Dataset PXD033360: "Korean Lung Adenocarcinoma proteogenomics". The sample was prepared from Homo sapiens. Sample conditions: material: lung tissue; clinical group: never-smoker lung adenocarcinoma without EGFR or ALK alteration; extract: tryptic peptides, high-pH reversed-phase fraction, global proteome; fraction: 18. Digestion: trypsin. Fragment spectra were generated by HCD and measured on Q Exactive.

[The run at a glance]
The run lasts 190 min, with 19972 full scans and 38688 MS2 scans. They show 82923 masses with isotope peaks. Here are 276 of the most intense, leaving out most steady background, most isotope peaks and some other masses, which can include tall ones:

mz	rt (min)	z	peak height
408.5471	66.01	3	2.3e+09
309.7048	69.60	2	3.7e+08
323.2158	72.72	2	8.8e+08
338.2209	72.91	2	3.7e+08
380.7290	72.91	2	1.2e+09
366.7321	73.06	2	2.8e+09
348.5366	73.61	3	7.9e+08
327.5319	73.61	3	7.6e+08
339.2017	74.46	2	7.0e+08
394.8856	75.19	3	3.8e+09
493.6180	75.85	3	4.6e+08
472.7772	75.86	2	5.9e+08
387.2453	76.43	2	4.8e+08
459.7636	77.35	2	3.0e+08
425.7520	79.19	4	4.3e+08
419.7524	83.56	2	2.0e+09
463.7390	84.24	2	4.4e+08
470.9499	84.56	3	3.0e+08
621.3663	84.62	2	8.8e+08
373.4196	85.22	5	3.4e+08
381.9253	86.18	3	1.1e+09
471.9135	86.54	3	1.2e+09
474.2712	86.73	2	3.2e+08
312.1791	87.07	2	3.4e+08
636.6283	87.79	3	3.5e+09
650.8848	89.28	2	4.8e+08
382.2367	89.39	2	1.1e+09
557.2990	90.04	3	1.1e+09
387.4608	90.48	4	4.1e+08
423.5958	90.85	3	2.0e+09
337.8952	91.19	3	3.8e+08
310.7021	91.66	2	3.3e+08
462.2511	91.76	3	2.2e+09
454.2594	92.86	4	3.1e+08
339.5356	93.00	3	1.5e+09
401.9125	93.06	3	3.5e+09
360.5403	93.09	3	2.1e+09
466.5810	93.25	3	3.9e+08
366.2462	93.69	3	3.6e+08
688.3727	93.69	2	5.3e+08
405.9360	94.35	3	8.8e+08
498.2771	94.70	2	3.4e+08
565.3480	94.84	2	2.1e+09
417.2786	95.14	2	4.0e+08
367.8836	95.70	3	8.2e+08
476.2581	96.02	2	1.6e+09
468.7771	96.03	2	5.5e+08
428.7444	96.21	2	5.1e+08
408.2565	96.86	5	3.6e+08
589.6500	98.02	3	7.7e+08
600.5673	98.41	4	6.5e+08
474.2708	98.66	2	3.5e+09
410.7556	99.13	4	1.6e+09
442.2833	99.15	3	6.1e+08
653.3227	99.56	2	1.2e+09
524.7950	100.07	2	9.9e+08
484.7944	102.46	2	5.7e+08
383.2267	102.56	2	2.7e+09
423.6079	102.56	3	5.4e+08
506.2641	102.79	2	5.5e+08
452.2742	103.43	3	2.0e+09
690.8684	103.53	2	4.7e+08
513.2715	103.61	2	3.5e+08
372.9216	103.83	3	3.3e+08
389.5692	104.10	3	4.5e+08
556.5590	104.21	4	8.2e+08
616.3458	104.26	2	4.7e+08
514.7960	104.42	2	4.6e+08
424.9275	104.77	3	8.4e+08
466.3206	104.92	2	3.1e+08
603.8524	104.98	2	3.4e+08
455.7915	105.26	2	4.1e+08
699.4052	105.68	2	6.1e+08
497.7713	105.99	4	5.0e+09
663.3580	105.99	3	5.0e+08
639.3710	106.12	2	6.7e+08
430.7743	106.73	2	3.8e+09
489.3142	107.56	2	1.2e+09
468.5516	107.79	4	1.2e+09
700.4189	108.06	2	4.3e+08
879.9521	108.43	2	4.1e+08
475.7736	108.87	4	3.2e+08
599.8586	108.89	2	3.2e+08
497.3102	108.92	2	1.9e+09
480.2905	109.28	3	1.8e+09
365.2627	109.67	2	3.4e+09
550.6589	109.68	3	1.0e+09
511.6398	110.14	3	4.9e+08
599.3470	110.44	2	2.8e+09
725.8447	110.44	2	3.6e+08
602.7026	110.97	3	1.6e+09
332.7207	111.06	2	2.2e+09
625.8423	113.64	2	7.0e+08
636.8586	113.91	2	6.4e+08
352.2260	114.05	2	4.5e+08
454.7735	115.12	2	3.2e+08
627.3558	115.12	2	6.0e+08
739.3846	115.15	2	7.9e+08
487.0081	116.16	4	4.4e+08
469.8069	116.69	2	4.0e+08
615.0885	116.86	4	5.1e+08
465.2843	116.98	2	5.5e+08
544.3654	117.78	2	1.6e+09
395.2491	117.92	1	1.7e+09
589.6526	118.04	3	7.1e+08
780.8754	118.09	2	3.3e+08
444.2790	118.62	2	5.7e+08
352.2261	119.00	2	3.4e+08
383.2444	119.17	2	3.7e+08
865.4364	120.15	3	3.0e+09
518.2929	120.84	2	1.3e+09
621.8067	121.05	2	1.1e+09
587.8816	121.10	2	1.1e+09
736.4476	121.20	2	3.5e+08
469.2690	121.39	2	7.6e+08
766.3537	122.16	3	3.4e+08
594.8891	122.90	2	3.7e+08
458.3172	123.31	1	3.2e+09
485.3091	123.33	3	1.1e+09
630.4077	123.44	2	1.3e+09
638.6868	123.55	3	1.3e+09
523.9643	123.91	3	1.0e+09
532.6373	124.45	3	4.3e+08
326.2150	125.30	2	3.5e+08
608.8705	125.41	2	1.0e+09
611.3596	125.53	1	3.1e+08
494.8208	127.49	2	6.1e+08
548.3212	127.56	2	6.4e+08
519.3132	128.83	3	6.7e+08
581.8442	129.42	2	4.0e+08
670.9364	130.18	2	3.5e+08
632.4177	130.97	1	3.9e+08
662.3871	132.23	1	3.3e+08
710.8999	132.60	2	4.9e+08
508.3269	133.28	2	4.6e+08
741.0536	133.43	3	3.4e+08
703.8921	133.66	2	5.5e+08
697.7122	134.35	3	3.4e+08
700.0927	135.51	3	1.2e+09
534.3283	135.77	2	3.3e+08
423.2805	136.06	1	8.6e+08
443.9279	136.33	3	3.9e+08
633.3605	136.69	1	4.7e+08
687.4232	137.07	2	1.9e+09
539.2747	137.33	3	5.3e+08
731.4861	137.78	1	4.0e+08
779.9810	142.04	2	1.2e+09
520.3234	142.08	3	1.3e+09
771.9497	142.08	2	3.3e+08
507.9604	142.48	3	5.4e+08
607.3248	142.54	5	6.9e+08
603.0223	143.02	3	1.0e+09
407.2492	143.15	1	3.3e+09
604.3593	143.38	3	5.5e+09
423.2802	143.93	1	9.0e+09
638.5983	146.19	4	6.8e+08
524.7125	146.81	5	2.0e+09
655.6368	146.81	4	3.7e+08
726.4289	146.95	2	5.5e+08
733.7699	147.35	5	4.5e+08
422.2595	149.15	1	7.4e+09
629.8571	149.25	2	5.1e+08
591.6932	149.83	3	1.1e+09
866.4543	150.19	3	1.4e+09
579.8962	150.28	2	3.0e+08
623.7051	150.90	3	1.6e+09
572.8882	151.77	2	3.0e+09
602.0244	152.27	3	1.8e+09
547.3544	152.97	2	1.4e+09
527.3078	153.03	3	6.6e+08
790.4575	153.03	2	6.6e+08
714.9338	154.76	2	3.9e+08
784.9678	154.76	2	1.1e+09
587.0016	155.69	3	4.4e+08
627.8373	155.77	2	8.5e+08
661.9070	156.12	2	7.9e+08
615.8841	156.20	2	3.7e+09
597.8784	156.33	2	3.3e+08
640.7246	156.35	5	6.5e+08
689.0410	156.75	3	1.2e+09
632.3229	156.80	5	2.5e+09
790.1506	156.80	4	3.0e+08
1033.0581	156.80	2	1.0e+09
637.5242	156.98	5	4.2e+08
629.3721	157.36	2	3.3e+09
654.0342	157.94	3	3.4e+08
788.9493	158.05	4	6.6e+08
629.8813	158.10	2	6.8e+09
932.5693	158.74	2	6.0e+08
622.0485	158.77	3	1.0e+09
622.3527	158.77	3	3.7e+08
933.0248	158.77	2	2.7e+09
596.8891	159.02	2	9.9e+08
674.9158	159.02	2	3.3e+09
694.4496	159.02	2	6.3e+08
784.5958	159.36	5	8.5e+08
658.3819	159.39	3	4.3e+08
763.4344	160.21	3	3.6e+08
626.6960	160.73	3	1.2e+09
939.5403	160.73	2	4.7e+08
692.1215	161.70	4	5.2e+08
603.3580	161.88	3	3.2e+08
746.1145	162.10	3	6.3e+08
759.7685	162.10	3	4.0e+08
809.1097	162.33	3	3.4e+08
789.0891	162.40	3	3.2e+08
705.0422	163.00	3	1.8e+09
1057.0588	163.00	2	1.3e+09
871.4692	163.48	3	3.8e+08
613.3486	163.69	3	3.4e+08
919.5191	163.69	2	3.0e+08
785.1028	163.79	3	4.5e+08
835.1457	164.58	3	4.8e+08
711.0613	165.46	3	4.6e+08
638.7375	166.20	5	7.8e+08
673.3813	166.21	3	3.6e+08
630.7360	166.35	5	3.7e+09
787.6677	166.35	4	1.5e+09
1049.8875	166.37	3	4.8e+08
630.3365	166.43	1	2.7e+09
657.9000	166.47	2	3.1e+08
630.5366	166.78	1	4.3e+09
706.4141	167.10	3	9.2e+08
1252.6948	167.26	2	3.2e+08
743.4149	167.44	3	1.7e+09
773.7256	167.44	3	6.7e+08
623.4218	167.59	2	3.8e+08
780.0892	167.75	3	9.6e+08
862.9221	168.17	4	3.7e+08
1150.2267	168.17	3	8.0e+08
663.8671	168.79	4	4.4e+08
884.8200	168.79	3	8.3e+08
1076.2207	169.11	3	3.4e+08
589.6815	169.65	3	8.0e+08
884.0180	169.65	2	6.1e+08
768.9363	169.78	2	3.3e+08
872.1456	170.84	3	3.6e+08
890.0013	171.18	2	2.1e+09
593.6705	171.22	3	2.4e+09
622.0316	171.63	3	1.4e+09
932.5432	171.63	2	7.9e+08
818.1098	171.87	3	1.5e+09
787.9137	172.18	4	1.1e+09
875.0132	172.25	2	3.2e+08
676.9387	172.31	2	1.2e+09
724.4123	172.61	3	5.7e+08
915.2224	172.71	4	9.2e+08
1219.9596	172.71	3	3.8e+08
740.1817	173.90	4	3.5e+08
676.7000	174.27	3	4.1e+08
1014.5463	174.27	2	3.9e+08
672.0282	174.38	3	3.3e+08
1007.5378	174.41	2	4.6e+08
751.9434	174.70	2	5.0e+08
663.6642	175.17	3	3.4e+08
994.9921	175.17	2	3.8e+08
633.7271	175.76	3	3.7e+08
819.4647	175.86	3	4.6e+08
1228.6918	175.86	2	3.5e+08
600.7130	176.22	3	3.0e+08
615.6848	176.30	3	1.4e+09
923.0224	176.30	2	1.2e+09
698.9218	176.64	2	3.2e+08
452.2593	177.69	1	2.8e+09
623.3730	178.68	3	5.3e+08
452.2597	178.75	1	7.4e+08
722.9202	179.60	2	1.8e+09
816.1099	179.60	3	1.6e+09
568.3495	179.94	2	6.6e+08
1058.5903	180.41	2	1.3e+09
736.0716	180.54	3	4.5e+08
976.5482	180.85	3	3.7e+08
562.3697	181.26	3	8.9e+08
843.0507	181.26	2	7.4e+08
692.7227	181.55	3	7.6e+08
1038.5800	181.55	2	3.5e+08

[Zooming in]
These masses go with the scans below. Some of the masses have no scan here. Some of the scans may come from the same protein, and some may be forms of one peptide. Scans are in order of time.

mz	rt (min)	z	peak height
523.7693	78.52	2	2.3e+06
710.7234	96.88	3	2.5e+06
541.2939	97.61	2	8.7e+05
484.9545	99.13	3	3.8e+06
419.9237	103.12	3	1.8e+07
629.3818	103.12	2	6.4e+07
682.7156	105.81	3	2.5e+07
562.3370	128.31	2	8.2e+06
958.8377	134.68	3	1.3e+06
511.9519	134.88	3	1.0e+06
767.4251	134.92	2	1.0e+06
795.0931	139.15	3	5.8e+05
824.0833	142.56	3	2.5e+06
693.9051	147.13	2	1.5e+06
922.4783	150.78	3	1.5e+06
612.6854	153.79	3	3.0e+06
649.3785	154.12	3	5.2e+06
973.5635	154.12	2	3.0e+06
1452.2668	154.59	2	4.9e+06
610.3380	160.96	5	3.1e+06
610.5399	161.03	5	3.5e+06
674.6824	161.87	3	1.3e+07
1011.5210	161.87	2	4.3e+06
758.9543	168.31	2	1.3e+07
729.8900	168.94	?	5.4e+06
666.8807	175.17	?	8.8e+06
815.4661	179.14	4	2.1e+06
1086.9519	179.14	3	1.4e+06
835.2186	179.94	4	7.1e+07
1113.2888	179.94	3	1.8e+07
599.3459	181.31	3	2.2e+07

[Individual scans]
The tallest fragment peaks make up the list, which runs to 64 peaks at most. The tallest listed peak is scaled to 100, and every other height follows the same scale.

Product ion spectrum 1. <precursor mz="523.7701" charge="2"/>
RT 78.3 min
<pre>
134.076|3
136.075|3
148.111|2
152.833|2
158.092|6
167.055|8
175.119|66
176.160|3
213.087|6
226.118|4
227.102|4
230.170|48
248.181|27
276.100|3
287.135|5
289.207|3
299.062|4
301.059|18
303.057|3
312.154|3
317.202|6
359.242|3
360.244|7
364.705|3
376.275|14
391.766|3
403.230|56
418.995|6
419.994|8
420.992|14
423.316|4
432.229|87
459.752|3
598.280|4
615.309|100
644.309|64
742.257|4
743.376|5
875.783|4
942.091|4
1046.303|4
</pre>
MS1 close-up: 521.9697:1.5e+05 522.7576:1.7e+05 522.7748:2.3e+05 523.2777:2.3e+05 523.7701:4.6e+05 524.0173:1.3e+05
Best candidate: (tmt)-SDPDVER - 95%
Fragment ions:
m/z 158.092: y1-NH3
m/z 175.119: y1
m/z 213.087: internal DP
m/z 230.170: tag ion
m/z 287.135: y2-NH3
m/z 289.207: a1
m/z 312.154: internal PDV
m/z 317.202: b1
m/z 403.230: y3
m/z 432.229: b2
m/z 598.280: y5-NH3
m/z 615.309: y5
m/z 644.309: b4
m/z 743.376: b5

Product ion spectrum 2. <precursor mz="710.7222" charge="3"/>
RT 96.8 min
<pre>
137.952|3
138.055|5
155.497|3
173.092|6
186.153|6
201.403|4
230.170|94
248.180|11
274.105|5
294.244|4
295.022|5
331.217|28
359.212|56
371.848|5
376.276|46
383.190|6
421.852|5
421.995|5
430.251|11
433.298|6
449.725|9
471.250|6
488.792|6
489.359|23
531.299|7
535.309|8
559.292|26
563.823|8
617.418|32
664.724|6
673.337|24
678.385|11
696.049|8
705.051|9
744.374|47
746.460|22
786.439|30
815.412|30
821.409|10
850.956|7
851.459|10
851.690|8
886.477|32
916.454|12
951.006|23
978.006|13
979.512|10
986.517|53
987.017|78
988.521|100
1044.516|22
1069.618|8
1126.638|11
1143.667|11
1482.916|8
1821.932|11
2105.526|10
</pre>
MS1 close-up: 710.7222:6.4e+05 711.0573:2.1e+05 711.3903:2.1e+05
Best candidate: (tmt)-EAEGGAATAGPSREQLK(tmt) - 99%
Fragment ions:
m/z 173.092: internal AT
m/z 230.170: tag ion
m/z 331.217: a1
m/z 359.212: b1
m/z 376.276: y1
m/z 430.251: b2
m/z 489.359: y2
m/z 531.299: a3
m/z 535.309: y7-NH3^2
m/z 559.292: b3
m/z 563.823: y8-NH3^2
m/z 617.418: y3
m/z 673.337: b5
m/z 705.051: p-NH3^3
m/z 744.374: b6
m/z 746.460: y4
m/z 786.439: y14^2
m/z 815.412: b7
m/z 821.409: b15^2
m/z 850.956: y15^2
m/z 851.459: y15^2+i
m/z 886.477: y16^2
m/z 916.454: b8
m/z 1044.516: b10
m/z 1069.618: y7-NH3
m/z 1126.638: y8-NH3
m/z 1143.667: y8

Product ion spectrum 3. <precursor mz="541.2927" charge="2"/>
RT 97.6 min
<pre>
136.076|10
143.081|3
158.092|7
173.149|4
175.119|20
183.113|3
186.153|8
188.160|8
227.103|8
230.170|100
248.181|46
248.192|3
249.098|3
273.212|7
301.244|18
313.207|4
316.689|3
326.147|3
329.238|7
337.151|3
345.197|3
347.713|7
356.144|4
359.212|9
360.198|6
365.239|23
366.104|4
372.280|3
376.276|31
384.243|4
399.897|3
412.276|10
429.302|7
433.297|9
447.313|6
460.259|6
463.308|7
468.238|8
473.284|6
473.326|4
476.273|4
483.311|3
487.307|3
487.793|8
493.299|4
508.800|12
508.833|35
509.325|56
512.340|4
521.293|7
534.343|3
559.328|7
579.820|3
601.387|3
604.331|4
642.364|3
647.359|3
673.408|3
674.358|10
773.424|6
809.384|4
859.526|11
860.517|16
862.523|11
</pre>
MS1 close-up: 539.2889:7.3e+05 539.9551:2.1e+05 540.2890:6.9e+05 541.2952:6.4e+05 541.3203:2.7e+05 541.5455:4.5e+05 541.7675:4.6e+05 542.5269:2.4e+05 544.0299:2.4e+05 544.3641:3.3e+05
Best candidate: no peptide assigned

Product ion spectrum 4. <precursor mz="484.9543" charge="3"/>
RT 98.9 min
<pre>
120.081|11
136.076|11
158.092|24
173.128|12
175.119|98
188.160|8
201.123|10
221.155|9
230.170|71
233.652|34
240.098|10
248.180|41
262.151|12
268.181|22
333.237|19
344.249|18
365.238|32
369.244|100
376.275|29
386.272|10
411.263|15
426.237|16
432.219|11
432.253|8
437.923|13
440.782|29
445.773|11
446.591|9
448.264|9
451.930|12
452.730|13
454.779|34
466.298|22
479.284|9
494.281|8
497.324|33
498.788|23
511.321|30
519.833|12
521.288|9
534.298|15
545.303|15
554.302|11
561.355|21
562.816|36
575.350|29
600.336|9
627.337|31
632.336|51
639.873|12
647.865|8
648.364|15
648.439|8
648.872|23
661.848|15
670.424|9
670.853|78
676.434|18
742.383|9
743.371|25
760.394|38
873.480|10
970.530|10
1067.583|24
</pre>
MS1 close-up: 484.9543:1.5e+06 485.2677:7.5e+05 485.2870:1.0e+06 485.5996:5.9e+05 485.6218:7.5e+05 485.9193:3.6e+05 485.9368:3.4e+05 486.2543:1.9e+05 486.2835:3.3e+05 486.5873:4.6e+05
Best candidate: (tmt)-RPPLQSLQER - 99%
Fragment ions:
m/z 158.092: y1-NH3
m/z 175.119: y1
m/z 230.170: tag ion
m/z 233.652: b2-NH3^2
m/z 386.272: b1
m/z 411.263: b5^2
m/z 426.237: internal PLQS
m/z 432.219: y3
m/z 445.773: b6-H2O^2
m/z 454.779: b6^2
m/z 466.298: b2-NH3
m/z 479.284: p-NH3^3
m/z 511.321: b7^2
m/z 534.298: y9^2
m/z 545.303: y4
m/z 575.350: b8^2
m/z 632.336: y5
m/z 639.873: b9^2
m/z 676.434: b4-NH3
m/z 742.383: y6-H2O
m/z 743.371: y6-NH3
m/z 760.394: y6
m/z 873.480: y7
m/z 970.530: y8
m/z 1067.583: y9

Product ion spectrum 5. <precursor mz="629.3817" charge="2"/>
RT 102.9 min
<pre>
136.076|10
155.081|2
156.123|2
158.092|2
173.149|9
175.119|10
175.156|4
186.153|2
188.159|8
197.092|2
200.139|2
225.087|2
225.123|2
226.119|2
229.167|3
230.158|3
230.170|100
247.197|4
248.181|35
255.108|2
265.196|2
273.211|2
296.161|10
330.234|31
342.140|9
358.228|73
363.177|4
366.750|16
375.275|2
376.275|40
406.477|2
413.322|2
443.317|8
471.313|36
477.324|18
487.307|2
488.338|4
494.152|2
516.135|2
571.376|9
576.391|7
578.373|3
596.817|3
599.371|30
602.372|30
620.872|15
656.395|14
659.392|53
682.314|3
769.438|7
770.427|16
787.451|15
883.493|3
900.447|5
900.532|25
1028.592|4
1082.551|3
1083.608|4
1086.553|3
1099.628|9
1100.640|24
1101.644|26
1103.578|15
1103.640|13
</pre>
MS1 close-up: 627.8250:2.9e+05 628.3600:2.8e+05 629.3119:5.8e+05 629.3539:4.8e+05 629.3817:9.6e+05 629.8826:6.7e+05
Best candidate: (tmt)-QLQGPEK(tmt) - 98%
Fragment ions:
m/z 155.081: internal GP
m/z 230.170: tag ion
m/z 330.234: a1
m/z 358.228: b1
m/z 376.275: y1
m/z 443.317: a2
m/z 471.313: b2
m/z 487.307: y2-H2O
m/z 571.376: a3
m/z 599.371: b3
m/z 602.372: y3
m/z 620.872: p-NH3^2
m/z 656.395: b4
m/z 659.392: y4
m/z 769.438: y5-H2O
m/z 770.427: y5-NH3
m/z 787.451: y5
m/z 900.532: y6

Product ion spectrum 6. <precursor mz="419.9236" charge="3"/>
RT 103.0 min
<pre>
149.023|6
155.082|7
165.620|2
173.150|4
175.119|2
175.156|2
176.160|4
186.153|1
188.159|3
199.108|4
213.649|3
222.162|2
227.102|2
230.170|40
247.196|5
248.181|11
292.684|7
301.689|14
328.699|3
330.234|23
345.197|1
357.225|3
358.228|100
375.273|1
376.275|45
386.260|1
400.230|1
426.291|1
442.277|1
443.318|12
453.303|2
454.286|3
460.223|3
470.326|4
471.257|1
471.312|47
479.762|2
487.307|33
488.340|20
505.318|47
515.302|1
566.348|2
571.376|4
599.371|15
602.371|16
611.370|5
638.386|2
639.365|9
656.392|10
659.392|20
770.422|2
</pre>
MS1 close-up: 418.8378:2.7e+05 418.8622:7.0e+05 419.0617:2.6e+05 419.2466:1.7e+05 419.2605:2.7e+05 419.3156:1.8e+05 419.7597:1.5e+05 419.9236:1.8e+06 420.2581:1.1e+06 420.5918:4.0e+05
The same neutral mass as scan 5, at another charge and at about the same time. The peaks in common include scan 5's b1, b2, b3, b4, y1, y3 and y4.
Best candidate: (tmt)-QLQGPEK(tmt) - 99%
Fragment ions:
m/z 155.082: internal GP
m/z 199.108: internal PE-CO
m/z 227.102: internal PE
m/z 230.170: tag ion
m/z 292.684: y3-H2O^2
m/z 301.689: y3^2
m/z 330.234: a1
m/z 358.228: b1
m/z 376.275: y1
m/z 443.318: a2
m/z 453.303: b2-H2O
m/z 454.286: b2-NH3
m/z 471.312: b2
m/z 487.307: y2-H2O
m/z 505.318: y2
m/z 571.376: a3
m/z 599.371: b3
m/z 602.371: y3
m/z 638.386: b4-H2O
m/z 639.365: b4-NH3
m/z 656.392: b4
m/z 659.392: y4
m/z 770.422: y5-NH3

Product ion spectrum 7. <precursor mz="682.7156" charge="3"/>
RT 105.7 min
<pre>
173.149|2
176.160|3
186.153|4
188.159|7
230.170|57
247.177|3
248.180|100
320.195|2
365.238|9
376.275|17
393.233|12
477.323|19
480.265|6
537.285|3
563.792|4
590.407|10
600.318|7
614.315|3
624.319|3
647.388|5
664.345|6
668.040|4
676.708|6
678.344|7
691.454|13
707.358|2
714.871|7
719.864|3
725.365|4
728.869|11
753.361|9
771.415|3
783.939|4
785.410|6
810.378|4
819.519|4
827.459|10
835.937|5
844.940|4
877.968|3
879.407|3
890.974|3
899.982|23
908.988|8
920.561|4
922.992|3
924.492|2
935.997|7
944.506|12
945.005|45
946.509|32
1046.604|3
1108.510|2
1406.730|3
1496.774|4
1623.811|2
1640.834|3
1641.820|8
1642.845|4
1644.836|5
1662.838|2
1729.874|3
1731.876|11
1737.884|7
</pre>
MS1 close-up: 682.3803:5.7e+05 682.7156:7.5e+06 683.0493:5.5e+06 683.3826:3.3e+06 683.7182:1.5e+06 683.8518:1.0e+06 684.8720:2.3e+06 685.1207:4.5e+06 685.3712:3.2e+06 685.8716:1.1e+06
Best candidate: (tmt)-YGSQPLQSTQHITK(tmt) - 40%
Fragment ions:
m/z 230.170: tag ion
m/z 365.238: a1
m/z 376.275: y1
m/z 393.233: b1
m/z 477.323: y2
m/z 537.285: b3
m/z 590.407: y3
m/z 676.708: p-H2O^3
m/z 719.864: b11-H2O^2
m/z 728.869: b11^2
m/z 785.410: b12^2
m/z 827.459: y13^2
m/z 835.937: b13^2

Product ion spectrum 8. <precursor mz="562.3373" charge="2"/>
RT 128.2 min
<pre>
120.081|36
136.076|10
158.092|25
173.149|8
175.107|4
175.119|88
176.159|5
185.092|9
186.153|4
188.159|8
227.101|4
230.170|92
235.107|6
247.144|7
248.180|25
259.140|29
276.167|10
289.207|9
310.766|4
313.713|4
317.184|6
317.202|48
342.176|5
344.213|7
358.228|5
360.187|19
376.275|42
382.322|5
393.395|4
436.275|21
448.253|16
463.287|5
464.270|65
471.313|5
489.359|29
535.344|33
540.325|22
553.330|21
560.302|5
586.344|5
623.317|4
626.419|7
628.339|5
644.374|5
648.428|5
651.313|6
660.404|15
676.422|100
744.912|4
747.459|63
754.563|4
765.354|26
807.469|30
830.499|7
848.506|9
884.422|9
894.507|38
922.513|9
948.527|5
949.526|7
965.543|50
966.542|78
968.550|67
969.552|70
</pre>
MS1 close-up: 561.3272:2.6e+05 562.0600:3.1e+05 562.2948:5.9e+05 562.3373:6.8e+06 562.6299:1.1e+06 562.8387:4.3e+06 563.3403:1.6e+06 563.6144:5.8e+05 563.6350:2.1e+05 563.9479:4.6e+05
Best candidate: (tmt)-SFVIATTR - 99%
Fragment ions:
m/z 120.081: imm F
m/z 158.092: y1-NH3
m/z 175.119: y1
m/z 230.170: tag ion
m/z 247.144: internal FV
m/z 259.140: y2-NH3
m/z 276.167: y2
m/z 289.207: a1
m/z 317.202: b1
m/z 360.187: y3-NH3
m/z 436.275: a2
m/z 448.253: y4
m/z 464.270: b2
m/z 535.344: a3
m/z 553.330: p-H2O^2
m/z 648.428: a4
m/z 660.404: y6
m/z 676.422: b4
m/z 747.459: b5
m/z 807.469: y7
m/z 830.499: b6-H2O
m/z 848.506: b6

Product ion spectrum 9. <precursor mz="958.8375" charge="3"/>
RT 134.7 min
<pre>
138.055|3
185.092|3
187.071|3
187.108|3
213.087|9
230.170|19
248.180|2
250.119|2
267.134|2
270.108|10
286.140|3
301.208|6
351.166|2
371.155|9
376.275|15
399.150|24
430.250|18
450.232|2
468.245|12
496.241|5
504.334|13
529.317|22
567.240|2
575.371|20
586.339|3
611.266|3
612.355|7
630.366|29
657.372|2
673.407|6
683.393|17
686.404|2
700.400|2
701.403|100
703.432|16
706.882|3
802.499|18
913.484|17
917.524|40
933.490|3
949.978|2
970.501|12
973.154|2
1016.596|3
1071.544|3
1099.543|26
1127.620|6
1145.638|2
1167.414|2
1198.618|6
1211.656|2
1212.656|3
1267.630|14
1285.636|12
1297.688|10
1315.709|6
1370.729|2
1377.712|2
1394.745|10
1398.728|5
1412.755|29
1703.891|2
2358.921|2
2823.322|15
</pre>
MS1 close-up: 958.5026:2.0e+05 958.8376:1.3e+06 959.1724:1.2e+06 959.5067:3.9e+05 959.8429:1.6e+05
Best candidate: (tmt)-AEVTAPDGEVSLPSM(ox)EVDVQAQK(tmt) - 90%
Fragment ions:
m/z 185.092: internal PS
m/z 187.071: internal GE
m/z 187.108: internal VS
m/z 213.087: internal PD
m/z 230.170: tag ion
m/z 270.108: internal PDG
m/z 286.140: internal GEV
m/z 301.208: b1
m/z 376.275: y1
m/z 399.150: internal PDGE
m/z 430.250: b2
m/z 504.334: y2
m/z 529.317: b3
m/z 575.371: y3
m/z 612.355: b4-H2O
m/z 630.366: b4
m/z 673.407: a5
m/z 683.393: b5-H2O
m/z 686.404: y4-NH3
m/z 701.403: b5
m/z 703.432: y4
m/z 802.499: y5
m/z 913.484: b7
m/z 917.524: y6
m/z 970.501: b8
m/z 1016.596: y7
m/z 1071.544: a9
m/z 1099.543: b9
m/z 1127.620: y8-H2O
m/z 1145.638: y8
m/z 1198.618: b10
m/z 1267.630: b11-H2O
m/z 1285.636: b11
m/z 1315.709: y10-CH4SO
m/z 1370.729: a12
m/z 1398.728: b12
m/z 1412.755: y11-CH4SO

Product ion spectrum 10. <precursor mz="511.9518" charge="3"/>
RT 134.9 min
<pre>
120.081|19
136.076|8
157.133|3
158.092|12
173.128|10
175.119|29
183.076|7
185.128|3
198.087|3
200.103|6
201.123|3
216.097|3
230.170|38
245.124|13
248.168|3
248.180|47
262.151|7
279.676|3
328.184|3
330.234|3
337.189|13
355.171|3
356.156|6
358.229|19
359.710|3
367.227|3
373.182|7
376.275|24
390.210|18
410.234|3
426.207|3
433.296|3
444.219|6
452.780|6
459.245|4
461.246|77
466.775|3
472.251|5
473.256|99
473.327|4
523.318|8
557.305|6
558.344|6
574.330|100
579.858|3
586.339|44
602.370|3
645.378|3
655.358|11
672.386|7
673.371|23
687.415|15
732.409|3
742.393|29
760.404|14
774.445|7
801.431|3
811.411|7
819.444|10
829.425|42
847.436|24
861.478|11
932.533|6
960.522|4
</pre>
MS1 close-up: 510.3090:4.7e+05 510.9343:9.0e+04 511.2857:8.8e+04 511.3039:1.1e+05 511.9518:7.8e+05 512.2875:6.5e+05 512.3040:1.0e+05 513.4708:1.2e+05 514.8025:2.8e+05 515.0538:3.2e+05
Best candidate: (tmt)-QDLSSSILAQSR - 99%
Fragment ions:
m/z 157.133: internal LA-CO
m/z 158.092: y1-NH3
m/z 173.128: internal LS-CO
m/z 175.119: y1
m/z 185.128: internal LA
m/z 198.087: internal QS-H2O
m/z 200.103: internal AQ
m/z 201.123: internal LS
m/z 216.097: internal QS
m/z 230.170: tag ion
m/z 245.124: y2-NH3
m/z 262.151: y2
m/z 330.234: a1
m/z 358.229: b1
m/z 373.182: y3-NH3
m/z 390.210: y3
m/z 444.219: y4-NH3
m/z 461.246: y4
m/z 473.256: b2
m/z 557.305: y5-NH3
m/z 558.344: a3
m/z 574.330: y5
m/z 586.339: b3
m/z 645.378: a4
m/z 655.358: b4-H2O
m/z 673.371: b4
m/z 687.415: y6
m/z 732.409: a5
m/z 742.393: b5-H2O
m/z 760.404: b5
m/z 774.445: y7
m/z 819.444: a6
m/z 829.425: b6-H2O
m/z 847.436: b6
m/z 861.478: y8
m/z 960.522: b7

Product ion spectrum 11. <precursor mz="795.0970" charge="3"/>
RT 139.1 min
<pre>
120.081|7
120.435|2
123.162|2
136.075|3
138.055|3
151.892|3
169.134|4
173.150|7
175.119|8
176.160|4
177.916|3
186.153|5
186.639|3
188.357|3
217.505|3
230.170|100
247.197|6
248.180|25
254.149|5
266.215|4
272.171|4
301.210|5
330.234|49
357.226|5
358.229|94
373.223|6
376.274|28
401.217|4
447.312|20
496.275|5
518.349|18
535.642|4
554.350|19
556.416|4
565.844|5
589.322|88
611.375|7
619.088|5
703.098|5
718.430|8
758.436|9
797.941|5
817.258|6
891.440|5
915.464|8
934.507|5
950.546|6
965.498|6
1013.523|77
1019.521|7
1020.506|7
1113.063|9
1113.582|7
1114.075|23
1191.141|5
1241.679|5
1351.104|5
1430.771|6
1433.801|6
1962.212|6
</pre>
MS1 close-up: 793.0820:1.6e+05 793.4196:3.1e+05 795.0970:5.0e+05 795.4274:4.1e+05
Best candidate: (tmt)-QPVGFVSFDSRSEAEAAK(tmt) - 95%
Fragment ions:
m/z 120.081: imm F
m/z 230.170: tag ion
m/z 254.149: internal PVG
m/z 330.234: a1
m/z 358.229: b1
m/z 376.274: y1
m/z 401.217: internal PVGF
m/z 447.312: y2
m/z 518.349: y3
m/z 554.350: b3
m/z 589.322: y9^2
m/z 611.375: b4
m/z 718.430: y5
m/z 758.436: b5
m/z 915.464: y15^2
m/z 934.507: y7
m/z 1013.523: y17^2

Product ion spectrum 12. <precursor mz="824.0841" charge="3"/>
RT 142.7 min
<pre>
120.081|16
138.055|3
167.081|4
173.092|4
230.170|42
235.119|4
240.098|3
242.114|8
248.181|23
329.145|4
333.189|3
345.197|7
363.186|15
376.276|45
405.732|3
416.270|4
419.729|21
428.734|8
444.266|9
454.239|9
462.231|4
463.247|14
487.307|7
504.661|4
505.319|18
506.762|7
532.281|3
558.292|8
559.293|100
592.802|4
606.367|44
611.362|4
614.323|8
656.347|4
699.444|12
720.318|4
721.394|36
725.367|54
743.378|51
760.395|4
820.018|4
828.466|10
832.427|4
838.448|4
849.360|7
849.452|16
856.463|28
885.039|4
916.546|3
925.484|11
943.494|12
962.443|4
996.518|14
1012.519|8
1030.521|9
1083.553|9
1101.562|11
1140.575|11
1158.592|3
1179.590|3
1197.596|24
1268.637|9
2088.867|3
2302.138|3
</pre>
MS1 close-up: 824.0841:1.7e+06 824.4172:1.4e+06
Best candidate: (tmt)-DVDPSLSSATAGGSFQDTEK(tmt) - 99%
Fragment ions:
m/z 120.081: imm F
m/z 173.092: internal AT
m/z 230.170: tag ion
m/z 345.197: b1
m/z 376.276: y1
m/z 416.270: a2
m/z 444.266: b2
m/z 487.307: y2-H2O
m/z 505.319: y2
m/z 559.293: b3
m/z 606.367: y3
m/z 656.347: b4
m/z 721.394: y4
m/z 725.367: b5-H2O
m/z 743.378: b5
m/z 828.466: a6
m/z 832.427: y5-NH3
m/z 838.448: b6-H2O
m/z 849.452: y5
m/z 856.463: b6
m/z 925.484: b7-H2O
m/z 943.494: b7
m/z 996.518: y6
m/z 1012.519: b8-H2O
m/z 1030.521: b8
m/z 1083.553: y7
m/z 1101.562: b9
m/z 1140.575: y8
m/z 1179.590: y9-H2O
m/z 1197.596: y9
m/z 1268.637: y10
Looks chimeric with: (tmt)-K(tmt)K(tmt)M(ox)QQNIQELEEQLEEEESAR, 4+, precursor 823.94. Ions: y3 333.189, y4 462.231, y6 720.318, y7 849.360, y8 962.443

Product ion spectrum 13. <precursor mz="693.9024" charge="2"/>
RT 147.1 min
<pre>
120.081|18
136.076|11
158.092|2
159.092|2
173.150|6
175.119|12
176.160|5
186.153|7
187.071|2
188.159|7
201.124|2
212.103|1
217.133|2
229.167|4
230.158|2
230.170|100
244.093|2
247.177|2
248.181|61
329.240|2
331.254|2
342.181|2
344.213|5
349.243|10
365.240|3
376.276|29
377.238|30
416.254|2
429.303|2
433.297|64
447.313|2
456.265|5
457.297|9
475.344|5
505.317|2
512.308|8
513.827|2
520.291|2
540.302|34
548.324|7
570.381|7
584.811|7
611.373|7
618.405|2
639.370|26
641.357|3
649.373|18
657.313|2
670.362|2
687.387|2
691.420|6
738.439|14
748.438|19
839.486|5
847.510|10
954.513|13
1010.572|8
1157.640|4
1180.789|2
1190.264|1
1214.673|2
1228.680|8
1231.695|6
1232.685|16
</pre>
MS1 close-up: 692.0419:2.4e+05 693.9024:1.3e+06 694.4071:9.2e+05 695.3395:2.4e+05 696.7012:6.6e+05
Best candidate: (tmt)-FYVVTDGK(tmt) - 99%
Fragment ions:
m/z 120.081: imm F
m/z 136.076: imm Y
m/z 201.124: internal VT
m/z 230.170: tag ion
m/z 349.243: a1
m/z 376.276: y1
m/z 377.238: b1
m/z 433.297: y2
m/z 512.308: a2
m/z 540.302: b2
m/z 548.324: y3
m/z 611.373: a3
m/z 639.370: b3
m/z 649.373: y4
m/z 738.439: b4
m/z 748.438: y5
m/z 839.486: b5
m/z 847.510: y6
m/z 954.513: b6
m/z 1010.572: y7

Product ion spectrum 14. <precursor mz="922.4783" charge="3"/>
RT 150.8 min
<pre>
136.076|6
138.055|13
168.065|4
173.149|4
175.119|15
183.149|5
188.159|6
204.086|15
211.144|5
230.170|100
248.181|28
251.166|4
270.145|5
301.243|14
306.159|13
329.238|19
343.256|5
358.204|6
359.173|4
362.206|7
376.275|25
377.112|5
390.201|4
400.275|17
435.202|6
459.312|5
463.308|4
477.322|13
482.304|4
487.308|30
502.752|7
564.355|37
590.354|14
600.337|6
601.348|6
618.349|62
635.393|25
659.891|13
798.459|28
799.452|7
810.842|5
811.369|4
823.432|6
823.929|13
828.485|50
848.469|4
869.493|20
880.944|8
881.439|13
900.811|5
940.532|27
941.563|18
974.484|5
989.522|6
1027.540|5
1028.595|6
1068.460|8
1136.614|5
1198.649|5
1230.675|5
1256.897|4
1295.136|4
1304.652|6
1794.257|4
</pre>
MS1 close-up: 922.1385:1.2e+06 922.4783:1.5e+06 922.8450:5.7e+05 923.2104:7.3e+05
Best candidate: (tmt)-VASMPLISSTC(cam)DM(ox)VSAAYASTK(tmt) picked at isotope +1 - 90%
Fragment ions:
m/z 136.076: imm Y
m/z 183.149: internal PL-CO
m/z 211.144: internal PL
m/z 230.170: tag ion
m/z 301.243: a1
m/z 329.238: b1
m/z 376.275: y1
m/z 377.112: internal TC(cam)D
m/z 400.275: b2
m/z 459.312: a3
m/z 477.322: y2
m/z 487.308: b3
m/z 564.355: y3
m/z 590.354: a4
m/z 600.337: b4-H2O
m/z 618.349: b4
m/z 635.393: y4
m/z 798.459: y5
m/z 828.485: b6
m/z 869.493: y6
m/z 940.532: y7
m/z 941.563: b7
m/z 1028.595: b8

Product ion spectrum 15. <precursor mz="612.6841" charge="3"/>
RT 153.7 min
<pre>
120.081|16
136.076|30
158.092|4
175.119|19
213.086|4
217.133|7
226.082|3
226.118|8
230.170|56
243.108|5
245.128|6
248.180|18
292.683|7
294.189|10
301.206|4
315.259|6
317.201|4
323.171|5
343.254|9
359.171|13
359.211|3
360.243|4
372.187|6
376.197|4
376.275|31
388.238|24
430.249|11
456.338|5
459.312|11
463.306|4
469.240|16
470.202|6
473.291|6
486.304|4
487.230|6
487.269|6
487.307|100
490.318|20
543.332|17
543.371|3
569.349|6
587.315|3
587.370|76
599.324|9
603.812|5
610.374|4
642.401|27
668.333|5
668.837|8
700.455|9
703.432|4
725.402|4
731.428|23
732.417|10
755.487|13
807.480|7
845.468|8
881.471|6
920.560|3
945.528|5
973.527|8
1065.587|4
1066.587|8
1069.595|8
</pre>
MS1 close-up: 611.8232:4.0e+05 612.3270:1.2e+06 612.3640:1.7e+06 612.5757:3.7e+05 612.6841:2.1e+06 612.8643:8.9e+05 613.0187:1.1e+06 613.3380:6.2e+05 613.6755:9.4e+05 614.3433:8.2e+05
Best candidate: (tmt)-SAVPFNQYLPNK(tmt) - 99%
Fragment ions:
m/z 120.081: imm F
m/z 136.076: imm Y
m/z 217.133: internal PF-CO
m/z 230.170: tag ion
m/z 243.108: internal NQ
m/z 245.128: internal PF
m/z 294.189: y3^2
m/z 317.201: b1
m/z 359.171: internal PFN
m/z 360.243: a2
m/z 376.275: y1
m/z 388.238: b2
m/z 459.312: a3
m/z 473.291: y2-NH3
m/z 487.230: internal PFNQ
m/z 487.307: b3
m/z 490.318: y2
m/z 587.370: y3
m/z 700.455: y4
m/z 703.432: a5
m/z 731.428: b5
m/z 845.468: b6
m/z 945.528: a7
m/z 973.527: b7

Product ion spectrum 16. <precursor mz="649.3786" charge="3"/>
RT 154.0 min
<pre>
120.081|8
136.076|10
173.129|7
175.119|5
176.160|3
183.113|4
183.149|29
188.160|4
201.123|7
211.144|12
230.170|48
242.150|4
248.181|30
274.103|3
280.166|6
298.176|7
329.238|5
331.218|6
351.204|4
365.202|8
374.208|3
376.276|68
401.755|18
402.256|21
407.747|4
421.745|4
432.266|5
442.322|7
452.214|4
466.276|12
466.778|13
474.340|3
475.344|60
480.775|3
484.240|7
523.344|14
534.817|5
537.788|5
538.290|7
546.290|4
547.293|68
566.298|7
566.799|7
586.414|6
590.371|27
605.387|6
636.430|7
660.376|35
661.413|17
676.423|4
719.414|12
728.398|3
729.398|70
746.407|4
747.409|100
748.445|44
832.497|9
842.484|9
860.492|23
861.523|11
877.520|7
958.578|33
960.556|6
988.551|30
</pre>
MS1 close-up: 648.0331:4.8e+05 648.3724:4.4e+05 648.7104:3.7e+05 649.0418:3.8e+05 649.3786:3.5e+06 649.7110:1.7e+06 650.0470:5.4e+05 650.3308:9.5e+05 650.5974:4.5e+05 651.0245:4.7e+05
Best candidate: (tmt)-TTDLSIQPLSADVK(tmt) - 99%
Fragment ions:
m/z 173.129: internal LS-CO
m/z 183.113: internal LS-H2O
m/z 183.149: internal PL-CO
m/z 201.123: internal LS
m/z 211.144: internal PL
m/z 230.170: tag ion
m/z 242.150: internal IQ
m/z 274.103: internal SAD
m/z 280.166: internal PLS-H2O
m/z 298.176: internal PLS
m/z 331.218: b1
m/z 376.276: y1
m/z 432.266: b2
m/z 475.344: y2
m/z 484.240: internal PLSAD
m/z 534.817: y8-H2O^2
m/z 547.293: b3
m/z 590.371: y3
m/z 660.376: b4
m/z 661.413: y4
m/z 719.414: a5
m/z 729.398: b5-H2O
m/z 747.409: b5
m/z 748.445: y5
m/z 832.497: a6
m/z 842.484: b6-H2O
m/z 860.492: b6
m/z 861.523: y6
m/z 958.578: y7
m/z 960.556: a7
m/z 988.551: b7

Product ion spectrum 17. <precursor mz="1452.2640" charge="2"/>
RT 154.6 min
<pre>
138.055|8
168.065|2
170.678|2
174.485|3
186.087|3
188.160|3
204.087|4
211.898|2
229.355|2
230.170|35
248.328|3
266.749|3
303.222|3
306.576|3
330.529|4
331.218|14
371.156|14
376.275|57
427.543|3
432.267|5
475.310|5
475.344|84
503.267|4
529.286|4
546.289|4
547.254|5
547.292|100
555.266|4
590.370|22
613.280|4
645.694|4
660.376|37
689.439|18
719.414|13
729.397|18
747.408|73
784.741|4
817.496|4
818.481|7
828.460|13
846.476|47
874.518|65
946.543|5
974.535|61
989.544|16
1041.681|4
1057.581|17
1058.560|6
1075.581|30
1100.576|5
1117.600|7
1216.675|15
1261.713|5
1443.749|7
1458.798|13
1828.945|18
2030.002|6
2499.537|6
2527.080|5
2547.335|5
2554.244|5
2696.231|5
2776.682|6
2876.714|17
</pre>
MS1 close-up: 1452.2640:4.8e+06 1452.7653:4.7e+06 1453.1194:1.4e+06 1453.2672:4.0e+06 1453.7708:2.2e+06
Best candidate: (tmt)-TTDLSVQTPSADLEVQDGQVDVK(tmt) - 99%
Fragment ions:
m/z 186.087: internal GQ
m/z 230.170: tag ion
m/z 303.222: a1
m/z 331.218: b1
m/z 371.156: internal PSAD
m/z 376.275: y1
m/z 432.267: b2
m/z 475.344: y2
m/z 529.286: b3-H2O
m/z 547.292: b3
m/z 590.370: y3
m/z 613.280: internal PSADLE
m/z 660.376: b4
m/z 689.439: y4
m/z 719.414: a5
m/z 729.397: b5-H2O
m/z 747.408: b5
m/z 817.496: y5
m/z 818.481: a6
m/z 828.460: b6-H2O
m/z 846.476: b6
m/z 874.518: y6
m/z 946.543: a7
m/z 974.535: b7
m/z 989.544: y7
m/z 1057.581: b8-H2O
m/z 1058.560: b8-NH3
m/z 1075.581: b8
m/z 1100.576: y8-NH3
m/z 1117.600: y8
m/z 1216.675: y9
m/z 1443.749: p-NH3^2
m/z 1458.798: y11
m/z 1828.945: y15
m/z 2030.002: b17

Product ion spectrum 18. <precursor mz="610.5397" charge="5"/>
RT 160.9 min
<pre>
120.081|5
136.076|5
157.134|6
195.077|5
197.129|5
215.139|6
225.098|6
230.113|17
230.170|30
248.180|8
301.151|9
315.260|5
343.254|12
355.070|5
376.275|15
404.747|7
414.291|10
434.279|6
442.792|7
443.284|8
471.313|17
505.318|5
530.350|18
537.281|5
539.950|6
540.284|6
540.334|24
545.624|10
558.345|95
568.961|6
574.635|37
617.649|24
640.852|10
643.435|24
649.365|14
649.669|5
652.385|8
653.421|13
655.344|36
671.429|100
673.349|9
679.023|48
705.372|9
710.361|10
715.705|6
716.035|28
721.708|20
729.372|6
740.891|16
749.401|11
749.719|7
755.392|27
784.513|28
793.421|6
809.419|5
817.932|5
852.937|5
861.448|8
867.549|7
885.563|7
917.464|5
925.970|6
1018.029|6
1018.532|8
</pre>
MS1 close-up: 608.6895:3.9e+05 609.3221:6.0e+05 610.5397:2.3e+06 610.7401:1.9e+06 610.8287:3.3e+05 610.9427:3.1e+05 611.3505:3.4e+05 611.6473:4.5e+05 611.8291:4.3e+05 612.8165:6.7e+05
Best candidate: (tmt)-LAGSLLTQALESHAEGFRERFEK(tmt) picked at isotope +1 - 99%
Fragment ions:
m/z 120.081: imm F
m/z 197.129: internal LT-H2O
m/z 215.139: internal LT
m/z 225.098: internal SH
m/z 230.113: internal TQ
m/z 230.170: tag ion
m/z 301.151: internal TQA
m/z 315.260: a1
m/z 343.254: b1
m/z 376.275: y1
m/z 404.747: y4^2
m/z 414.291: b2
m/z 471.313: b3
m/z 505.318: y2
m/z 530.350: a4
m/z 540.334: b4-H2O
m/z 545.624: y11^3
m/z 558.345: b4
m/z 574.635: y12^3
m/z 617.649: y13^3
m/z 640.852: y8-NH3^2
m/z 643.435: a5
m/z 649.365: y8^2
m/z 652.385: y3
m/z 653.421: b5-H2O
m/z 655.344: y14^3
m/z 671.429: b5
m/z 679.023: y15^3
m/z 705.372: y9-NH3^2
m/z 721.708: y16^3
m/z 740.891: y10-NH3^2
m/z 749.401: y10^2
m/z 755.392: y17^3
m/z 784.513: b6
m/z 809.419: y11-NH3^2
m/z 817.932: y11^2
m/z 852.937: y12-NH3^2
m/z 861.448: y12^2
m/z 867.549: b7-H2O
m/z 885.563: b7
m/z 917.464: y13-NH3^2
m/z 925.970: y13^2
m/z 1018.029: y15^2
m/z 1018.532: y15^2+i

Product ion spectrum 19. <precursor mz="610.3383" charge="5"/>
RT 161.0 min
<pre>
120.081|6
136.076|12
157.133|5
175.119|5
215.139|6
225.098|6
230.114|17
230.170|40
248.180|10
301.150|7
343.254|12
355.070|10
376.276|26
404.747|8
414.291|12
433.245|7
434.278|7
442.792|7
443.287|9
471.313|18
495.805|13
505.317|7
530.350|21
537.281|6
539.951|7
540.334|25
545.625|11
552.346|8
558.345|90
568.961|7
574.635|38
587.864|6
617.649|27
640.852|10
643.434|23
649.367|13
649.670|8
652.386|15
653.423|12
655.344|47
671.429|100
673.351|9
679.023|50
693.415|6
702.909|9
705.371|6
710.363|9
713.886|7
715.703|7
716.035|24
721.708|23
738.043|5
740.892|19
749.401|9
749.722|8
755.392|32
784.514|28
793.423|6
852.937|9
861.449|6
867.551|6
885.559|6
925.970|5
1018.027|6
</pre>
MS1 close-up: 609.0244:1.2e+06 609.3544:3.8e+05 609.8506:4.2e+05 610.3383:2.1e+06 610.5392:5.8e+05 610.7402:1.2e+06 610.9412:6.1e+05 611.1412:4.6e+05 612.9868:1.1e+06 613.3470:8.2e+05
Best candidate: (tmt)-LAGSLLTQALESHAEGFRERFEK(tmt) - 99%
Fragment ions:
m/z 120.081: imm F
m/z 215.139: internal LT
m/z 225.098: internal SH
m/z 230.114: internal TQ
m/z 230.170: tag ion
m/z 301.150: internal TQA
m/z 343.254: b1
m/z 376.276: y1
m/z 404.747: y4^2
m/z 414.291: b2
m/z 433.245: y8^3
m/z 471.313: b3
m/z 505.317: y2
m/z 530.350: a4
m/z 540.334: b4-H2O
m/z 545.625: y11^3
m/z 558.345: b4
m/z 574.635: y12^3
m/z 617.649: y13^3
m/z 640.852: y8-NH3^2
m/z 643.434: a5
m/z 649.367: y8^2
m/z 652.386: y3
m/z 653.423: b5-H2O
m/z 655.344: y14^3
m/z 671.429: b5
m/z 679.023: y15^3
m/z 705.371: y9-NH3^2
m/z 713.886: y9^2
m/z 721.708: y16^3
m/z 740.892: y10-NH3^2
m/z 749.401: y10^2
m/z 755.392: y17^3
m/z 784.514: b6
m/z 852.937: y12-NH3^2
m/z 861.449: y12^2
m/z 867.551: b7-H2O
m/z 885.559: b7
m/z 925.970: y13^2
m/z 1018.027: y15^2

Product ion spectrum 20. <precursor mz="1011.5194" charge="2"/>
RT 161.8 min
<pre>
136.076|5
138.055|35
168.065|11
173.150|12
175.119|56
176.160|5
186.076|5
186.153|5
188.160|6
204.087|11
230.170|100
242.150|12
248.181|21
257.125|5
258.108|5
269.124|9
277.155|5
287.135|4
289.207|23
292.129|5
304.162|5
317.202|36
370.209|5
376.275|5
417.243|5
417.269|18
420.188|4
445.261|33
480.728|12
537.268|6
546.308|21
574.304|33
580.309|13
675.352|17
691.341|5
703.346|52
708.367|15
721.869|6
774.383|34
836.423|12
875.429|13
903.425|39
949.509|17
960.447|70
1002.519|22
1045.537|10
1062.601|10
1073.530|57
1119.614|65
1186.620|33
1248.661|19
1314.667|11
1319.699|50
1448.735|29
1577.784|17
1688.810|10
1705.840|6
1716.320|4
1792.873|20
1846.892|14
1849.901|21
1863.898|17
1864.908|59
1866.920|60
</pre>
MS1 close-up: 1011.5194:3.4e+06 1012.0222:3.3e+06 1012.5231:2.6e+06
Best candidate: (tmt)-SQEEAEGILQQYIER - 99%
Fragment ions:
m/z 136.076: imm Y
m/z 175.119: y1
m/z 230.170: tag ion
m/z 242.150: internal LQ
m/z 257.125: internal QQ
m/z 258.108: internal QE
m/z 277.155: internal YI
m/z 287.135: y2-NH3
m/z 289.207: a1
m/z 292.129: internal QY
m/z 304.162: y2
m/z 317.202: b1
m/z 370.209: internal LQQ
m/z 417.243: y3
m/z 417.269: a2
m/z 420.188: internal QQY
m/z 445.261: b2
m/z 546.308: a3
m/z 574.304: b3
m/z 580.309: y4
m/z 675.352: a4
m/z 691.341: y5-NH3
m/z 703.346: b4
m/z 708.367: y5
m/z 774.383: b5
m/z 836.423: y6
m/z 875.429: a6
m/z 903.425: b6
m/z 949.509: y7
m/z 960.447: b7
m/z 1002.519: p-H2O^2
m/z 1045.537: a8
m/z 1062.601: y8
m/z 1073.530: b8
m/z 1119.614: y9
m/z 1186.620: b9
m/z 1248.661: y10
m/z 1314.667: b10
m/z 1319.699: y11
m/z 1448.735: y12
m/z 1577.784: y13
m/z 1688.810: y14-NH3
m/z 1705.840: y14

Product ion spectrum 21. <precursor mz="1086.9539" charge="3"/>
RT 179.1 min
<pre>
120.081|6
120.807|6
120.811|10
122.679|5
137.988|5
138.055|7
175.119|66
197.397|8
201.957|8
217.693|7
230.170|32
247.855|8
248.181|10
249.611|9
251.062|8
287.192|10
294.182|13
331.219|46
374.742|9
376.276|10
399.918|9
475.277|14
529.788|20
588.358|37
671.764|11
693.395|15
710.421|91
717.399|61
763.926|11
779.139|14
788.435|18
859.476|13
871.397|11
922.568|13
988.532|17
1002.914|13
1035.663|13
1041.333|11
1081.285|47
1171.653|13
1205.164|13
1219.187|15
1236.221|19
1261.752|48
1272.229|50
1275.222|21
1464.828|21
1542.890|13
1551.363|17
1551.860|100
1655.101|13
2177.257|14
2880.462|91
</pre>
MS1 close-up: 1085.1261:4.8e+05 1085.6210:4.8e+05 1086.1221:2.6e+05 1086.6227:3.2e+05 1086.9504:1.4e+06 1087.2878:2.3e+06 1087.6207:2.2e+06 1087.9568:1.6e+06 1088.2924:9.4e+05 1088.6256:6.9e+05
Best candidate: (tmt)-TGSLEAAQALQNLALMRPELVIPPVLER - 90%
Fragment ions:
m/z 175.119: y1
m/z 230.170: tag ion
m/z 294.182: internal PPV
m/z 331.219: b1
m/z 475.277: b3
m/z 588.358: b4
m/z 693.395: y6-NH3
m/z 710.421: y6
m/z 717.399: b5
m/z 788.435: b6
m/z 859.476: b7
m/z 922.568: y8
m/z 1035.663: y9
m/z 1081.285: p-NH3^3
m/z 1171.653: b10
m/z 1236.221: y22^2
m/z 1261.752: y11
m/z 1275.222: b22^2
m/z 1464.828: y27^2
m/z 1542.890: b27^2

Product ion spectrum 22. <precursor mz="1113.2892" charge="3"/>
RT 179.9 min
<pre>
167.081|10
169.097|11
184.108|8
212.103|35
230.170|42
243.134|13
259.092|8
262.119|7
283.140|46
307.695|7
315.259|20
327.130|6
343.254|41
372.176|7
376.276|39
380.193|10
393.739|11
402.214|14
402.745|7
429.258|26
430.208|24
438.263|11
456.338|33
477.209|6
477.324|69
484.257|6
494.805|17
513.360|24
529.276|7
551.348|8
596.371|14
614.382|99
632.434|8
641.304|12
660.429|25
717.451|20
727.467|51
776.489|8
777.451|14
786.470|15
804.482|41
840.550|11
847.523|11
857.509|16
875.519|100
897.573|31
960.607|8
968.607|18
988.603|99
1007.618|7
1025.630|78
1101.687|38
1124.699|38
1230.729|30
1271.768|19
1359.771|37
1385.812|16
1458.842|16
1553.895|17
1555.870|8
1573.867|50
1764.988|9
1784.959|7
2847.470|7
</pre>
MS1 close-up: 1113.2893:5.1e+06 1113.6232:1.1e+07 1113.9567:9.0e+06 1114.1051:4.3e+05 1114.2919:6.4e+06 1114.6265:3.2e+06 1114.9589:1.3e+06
Best candidate: (tmt)-IIGFGSALLEEVDPNPANFVGAGIIHTK(tmt) - 99%
Fragment ions:
m/z 169.097: internal PA
m/z 184.108: internal PN-CO
m/z 212.103: internal PN
m/z 230.170: tag ion
m/z 243.134: internal LE
m/z 259.092: internal EE
m/z 262.119: internal NF
m/z 283.140: internal NPA
m/z 307.695: y3^2
m/z 315.259: a1
m/z 327.130: internal DPN
m/z 343.254: b1
m/z 372.176: internal LEE
m/z 376.276: y1
m/z 380.193: internal PNPA
m/z 430.208: internal PANF
m/z 456.338: b2
m/z 477.324: y2
m/z 513.360: b3
m/z 529.276: internal PANFV
m/z 596.371: y3-H2O
m/z 614.382: y3
m/z 632.434: a4
m/z 641.304: internal PNPANF
m/z 660.429: b4
m/z 717.451: b5
m/z 727.467: y4
m/z 776.489: a6
m/z 777.451: y13^2
m/z 786.470: b6-H2O
m/z 804.482: b6
m/z 840.550: y5
m/z 847.523: a7
m/z 857.509: b7-H2O
m/z 875.519: b7
m/z 897.573: y6
m/z 960.607: a8
m/z 968.607: y7
m/z 988.603: b8
m/z 1007.618: y8-H2O
m/z 1025.630: y8
m/z 1101.687: b9
m/z 1124.699: y9
m/z 1230.729: b10
m/z 1271.768: y10
m/z 1359.771: b11
m/z 1385.812: y11
m/z 1458.842: b12
m/z 1553.895: y13
m/z 1555.870: b13-H2O
m/z 1573.867: b13
m/z 1764.988: y15
m/z 1784.959: b15

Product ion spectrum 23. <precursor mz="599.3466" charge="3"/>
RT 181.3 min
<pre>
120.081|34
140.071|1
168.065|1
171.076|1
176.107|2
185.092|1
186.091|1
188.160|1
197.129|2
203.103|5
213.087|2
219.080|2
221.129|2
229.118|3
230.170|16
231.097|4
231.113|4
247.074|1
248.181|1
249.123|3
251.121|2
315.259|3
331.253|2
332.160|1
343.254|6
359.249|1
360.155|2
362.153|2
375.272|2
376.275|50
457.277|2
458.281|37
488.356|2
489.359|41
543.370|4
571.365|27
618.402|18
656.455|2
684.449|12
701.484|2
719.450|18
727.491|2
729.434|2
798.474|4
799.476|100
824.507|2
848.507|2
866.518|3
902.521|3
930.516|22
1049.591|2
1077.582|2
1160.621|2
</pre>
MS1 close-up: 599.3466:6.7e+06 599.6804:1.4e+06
Best candidate: (tmt)-LDILDMFTEIK(tmt) - 99%
Fragment ions:
m/z 120.081: imm F
m/z 203.103: internal TE-CO
m/z 213.087: internal TE-H2O
m/z 219.080: internal DM-CO
m/z 221.129: internal FT-CO
m/z 229.118: internal DI
m/z 230.170: tag ion
m/z 231.097: internal TE
m/z 231.113: internal FT-H2O
m/z 247.074: internal DM
m/z 249.123: internal FT
m/z 315.259: a1
m/z 343.254: b1
m/z 359.249: y1-NH3
m/z 376.275: y1
m/z 458.281: b2
m/z 489.359: y2
m/z 543.370: a3
m/z 571.365: b3
m/z 618.402: y3
m/z 656.455: a4
m/z 684.449: b4
m/z 719.450: y4
m/z 799.476: b5
m/z 848.507: y5-H2O
m/z 866.518: y5
m/z 902.521: a6
m/z 930.516: b6
m/z 1049.591: a7
m/z 1077.582: b7
m/z 1160.621: b8-H2O

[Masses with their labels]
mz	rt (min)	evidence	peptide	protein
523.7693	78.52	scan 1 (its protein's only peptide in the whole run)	(tmt)-SDPDVER	PTGES (rests on one peptide)
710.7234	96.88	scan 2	(tmt)-EAEGGAATAGPSREQLK(tmt)	VPS18
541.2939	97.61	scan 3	unknown	-
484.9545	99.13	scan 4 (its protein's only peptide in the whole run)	(tmt)-RPPLQSLQER	ARHGAP9 (rests on one peptide)
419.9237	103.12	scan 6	(tmt)-QLQGPEK(tmt)	PLIN3
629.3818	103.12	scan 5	(tmt)-QLQGPEK(tmt)	PLIN3
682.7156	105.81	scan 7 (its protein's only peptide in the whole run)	(tmt)-YGSQPLQSTQHITK(tmt) (only a guess)	RESF1, if the peptide is right (rests on one peptide)
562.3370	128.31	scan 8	(tmt)-SFVIATTR	VPS18
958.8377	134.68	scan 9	(tmt)-AEVTAPDGEVSLPSM(ox)EVDVQAQK(tmt)	AHNAK2
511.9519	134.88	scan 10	(tmt)-QDLSSSILAQSR	PLIN3
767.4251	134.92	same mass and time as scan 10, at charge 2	(tmt)-QDLSSSILAQSR	PLIN3
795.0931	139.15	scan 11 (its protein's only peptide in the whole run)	(tmt)-QPVGFVSFDSRSEAEAAK(tmt)	RBPMS (rests on one peptide)
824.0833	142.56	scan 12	(tmt)-DVDPSLSSATAGGSFQDTEK(tmt)	AHNAK2
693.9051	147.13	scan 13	(tmt)-FYVVTDGK(tmt)	MOGS
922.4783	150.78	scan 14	(tmt)-VASMPLISSTC(cam)DM(ox)VSAAYASTK(tmt) picked at isotope +1	PLIN3
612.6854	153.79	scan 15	(tmt)-SAVPFNQYLPNK(tmt)	LIMCH1
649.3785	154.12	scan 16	(tmt)-TTDLSIQPLSADVK(tmt)	AHNAK2
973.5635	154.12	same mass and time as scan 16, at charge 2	(tmt)-TTDLSIQPLSADVK(tmt)	AHNAK2
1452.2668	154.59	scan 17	(tmt)-TTDLSVQTPSADLEVQDGQVDVK(tmt)	AHNAK2
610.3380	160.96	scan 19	(tmt)-LAGSLLTQALESHAEGFRERFEK(tmt)	MOGS
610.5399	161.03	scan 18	(tmt)-LAGSLLTQALESHAEGFRERFEK(tmt) picked at isotope +1	MOGS
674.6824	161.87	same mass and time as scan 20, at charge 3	(tmt)-SQEEAEGILQQYIER	LIMCH1
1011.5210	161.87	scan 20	(tmt)-SQEEAEGILQQYIER	LIMCH1
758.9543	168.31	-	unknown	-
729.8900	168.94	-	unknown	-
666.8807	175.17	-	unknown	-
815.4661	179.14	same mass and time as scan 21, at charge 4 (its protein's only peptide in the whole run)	(tmt)-TGSLEAAQALQNLALMRPELVIPPVLER	PSME4 (rests on one peptide)
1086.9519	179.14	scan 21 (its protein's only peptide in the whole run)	(tmt)-TGSLEAAQALQNLALMRPELVIPPVLER	PSME4 (rests on one peptide)
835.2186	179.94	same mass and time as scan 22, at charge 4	(tmt)-IIGFGSALLEEVDPNPANFVGAGIIHTK(tmt)	AP2A2
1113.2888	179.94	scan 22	(tmt)-IIGFGSALLEEVDPNPANFVGAGIIHTK(tmt)	AP2A2
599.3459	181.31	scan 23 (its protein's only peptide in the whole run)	(tmt)-LDILDMFTEIK(tmt)	ADSS2 (rests on one peptide)

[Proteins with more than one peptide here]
- Scans 2 and 8: 2 peptides of Vacuolar protein sorting-associated protein 18 homolog (VPS18, Q9P253). These scans cover residues 218-225 and 917-933 of its 973 residues.
- Scans 5, 6, 10 and 14: 3 peptides of Perilipin-3 (PLIN3, O60664). These scans cover residues 29-50, 308-314 and 380-391 of its 434 residues.
- Scans 9, 12, 16 and 17: 4 peptides of Protein AHNAK2 (AHNAK2, Q8IVF2). These scans cover residues 720-742, 950-972, 2198-2211 and 5044-5063 of its 5795 residues.
- Scans 13, 18 and 19: 2 peptides of Mannosyl-oligosaccharide glucosidase (MOGS, Q13724). These scans cover residues 207-214 and 352-374 of its 837 residues.
- Scans 15 and 20: 2 peptides of LIM and calponin homology domains-containing protein 1 (LIMCH1, Q9UPQ0). These scans cover residues 262-273 and 435-449 of its 1083 residues.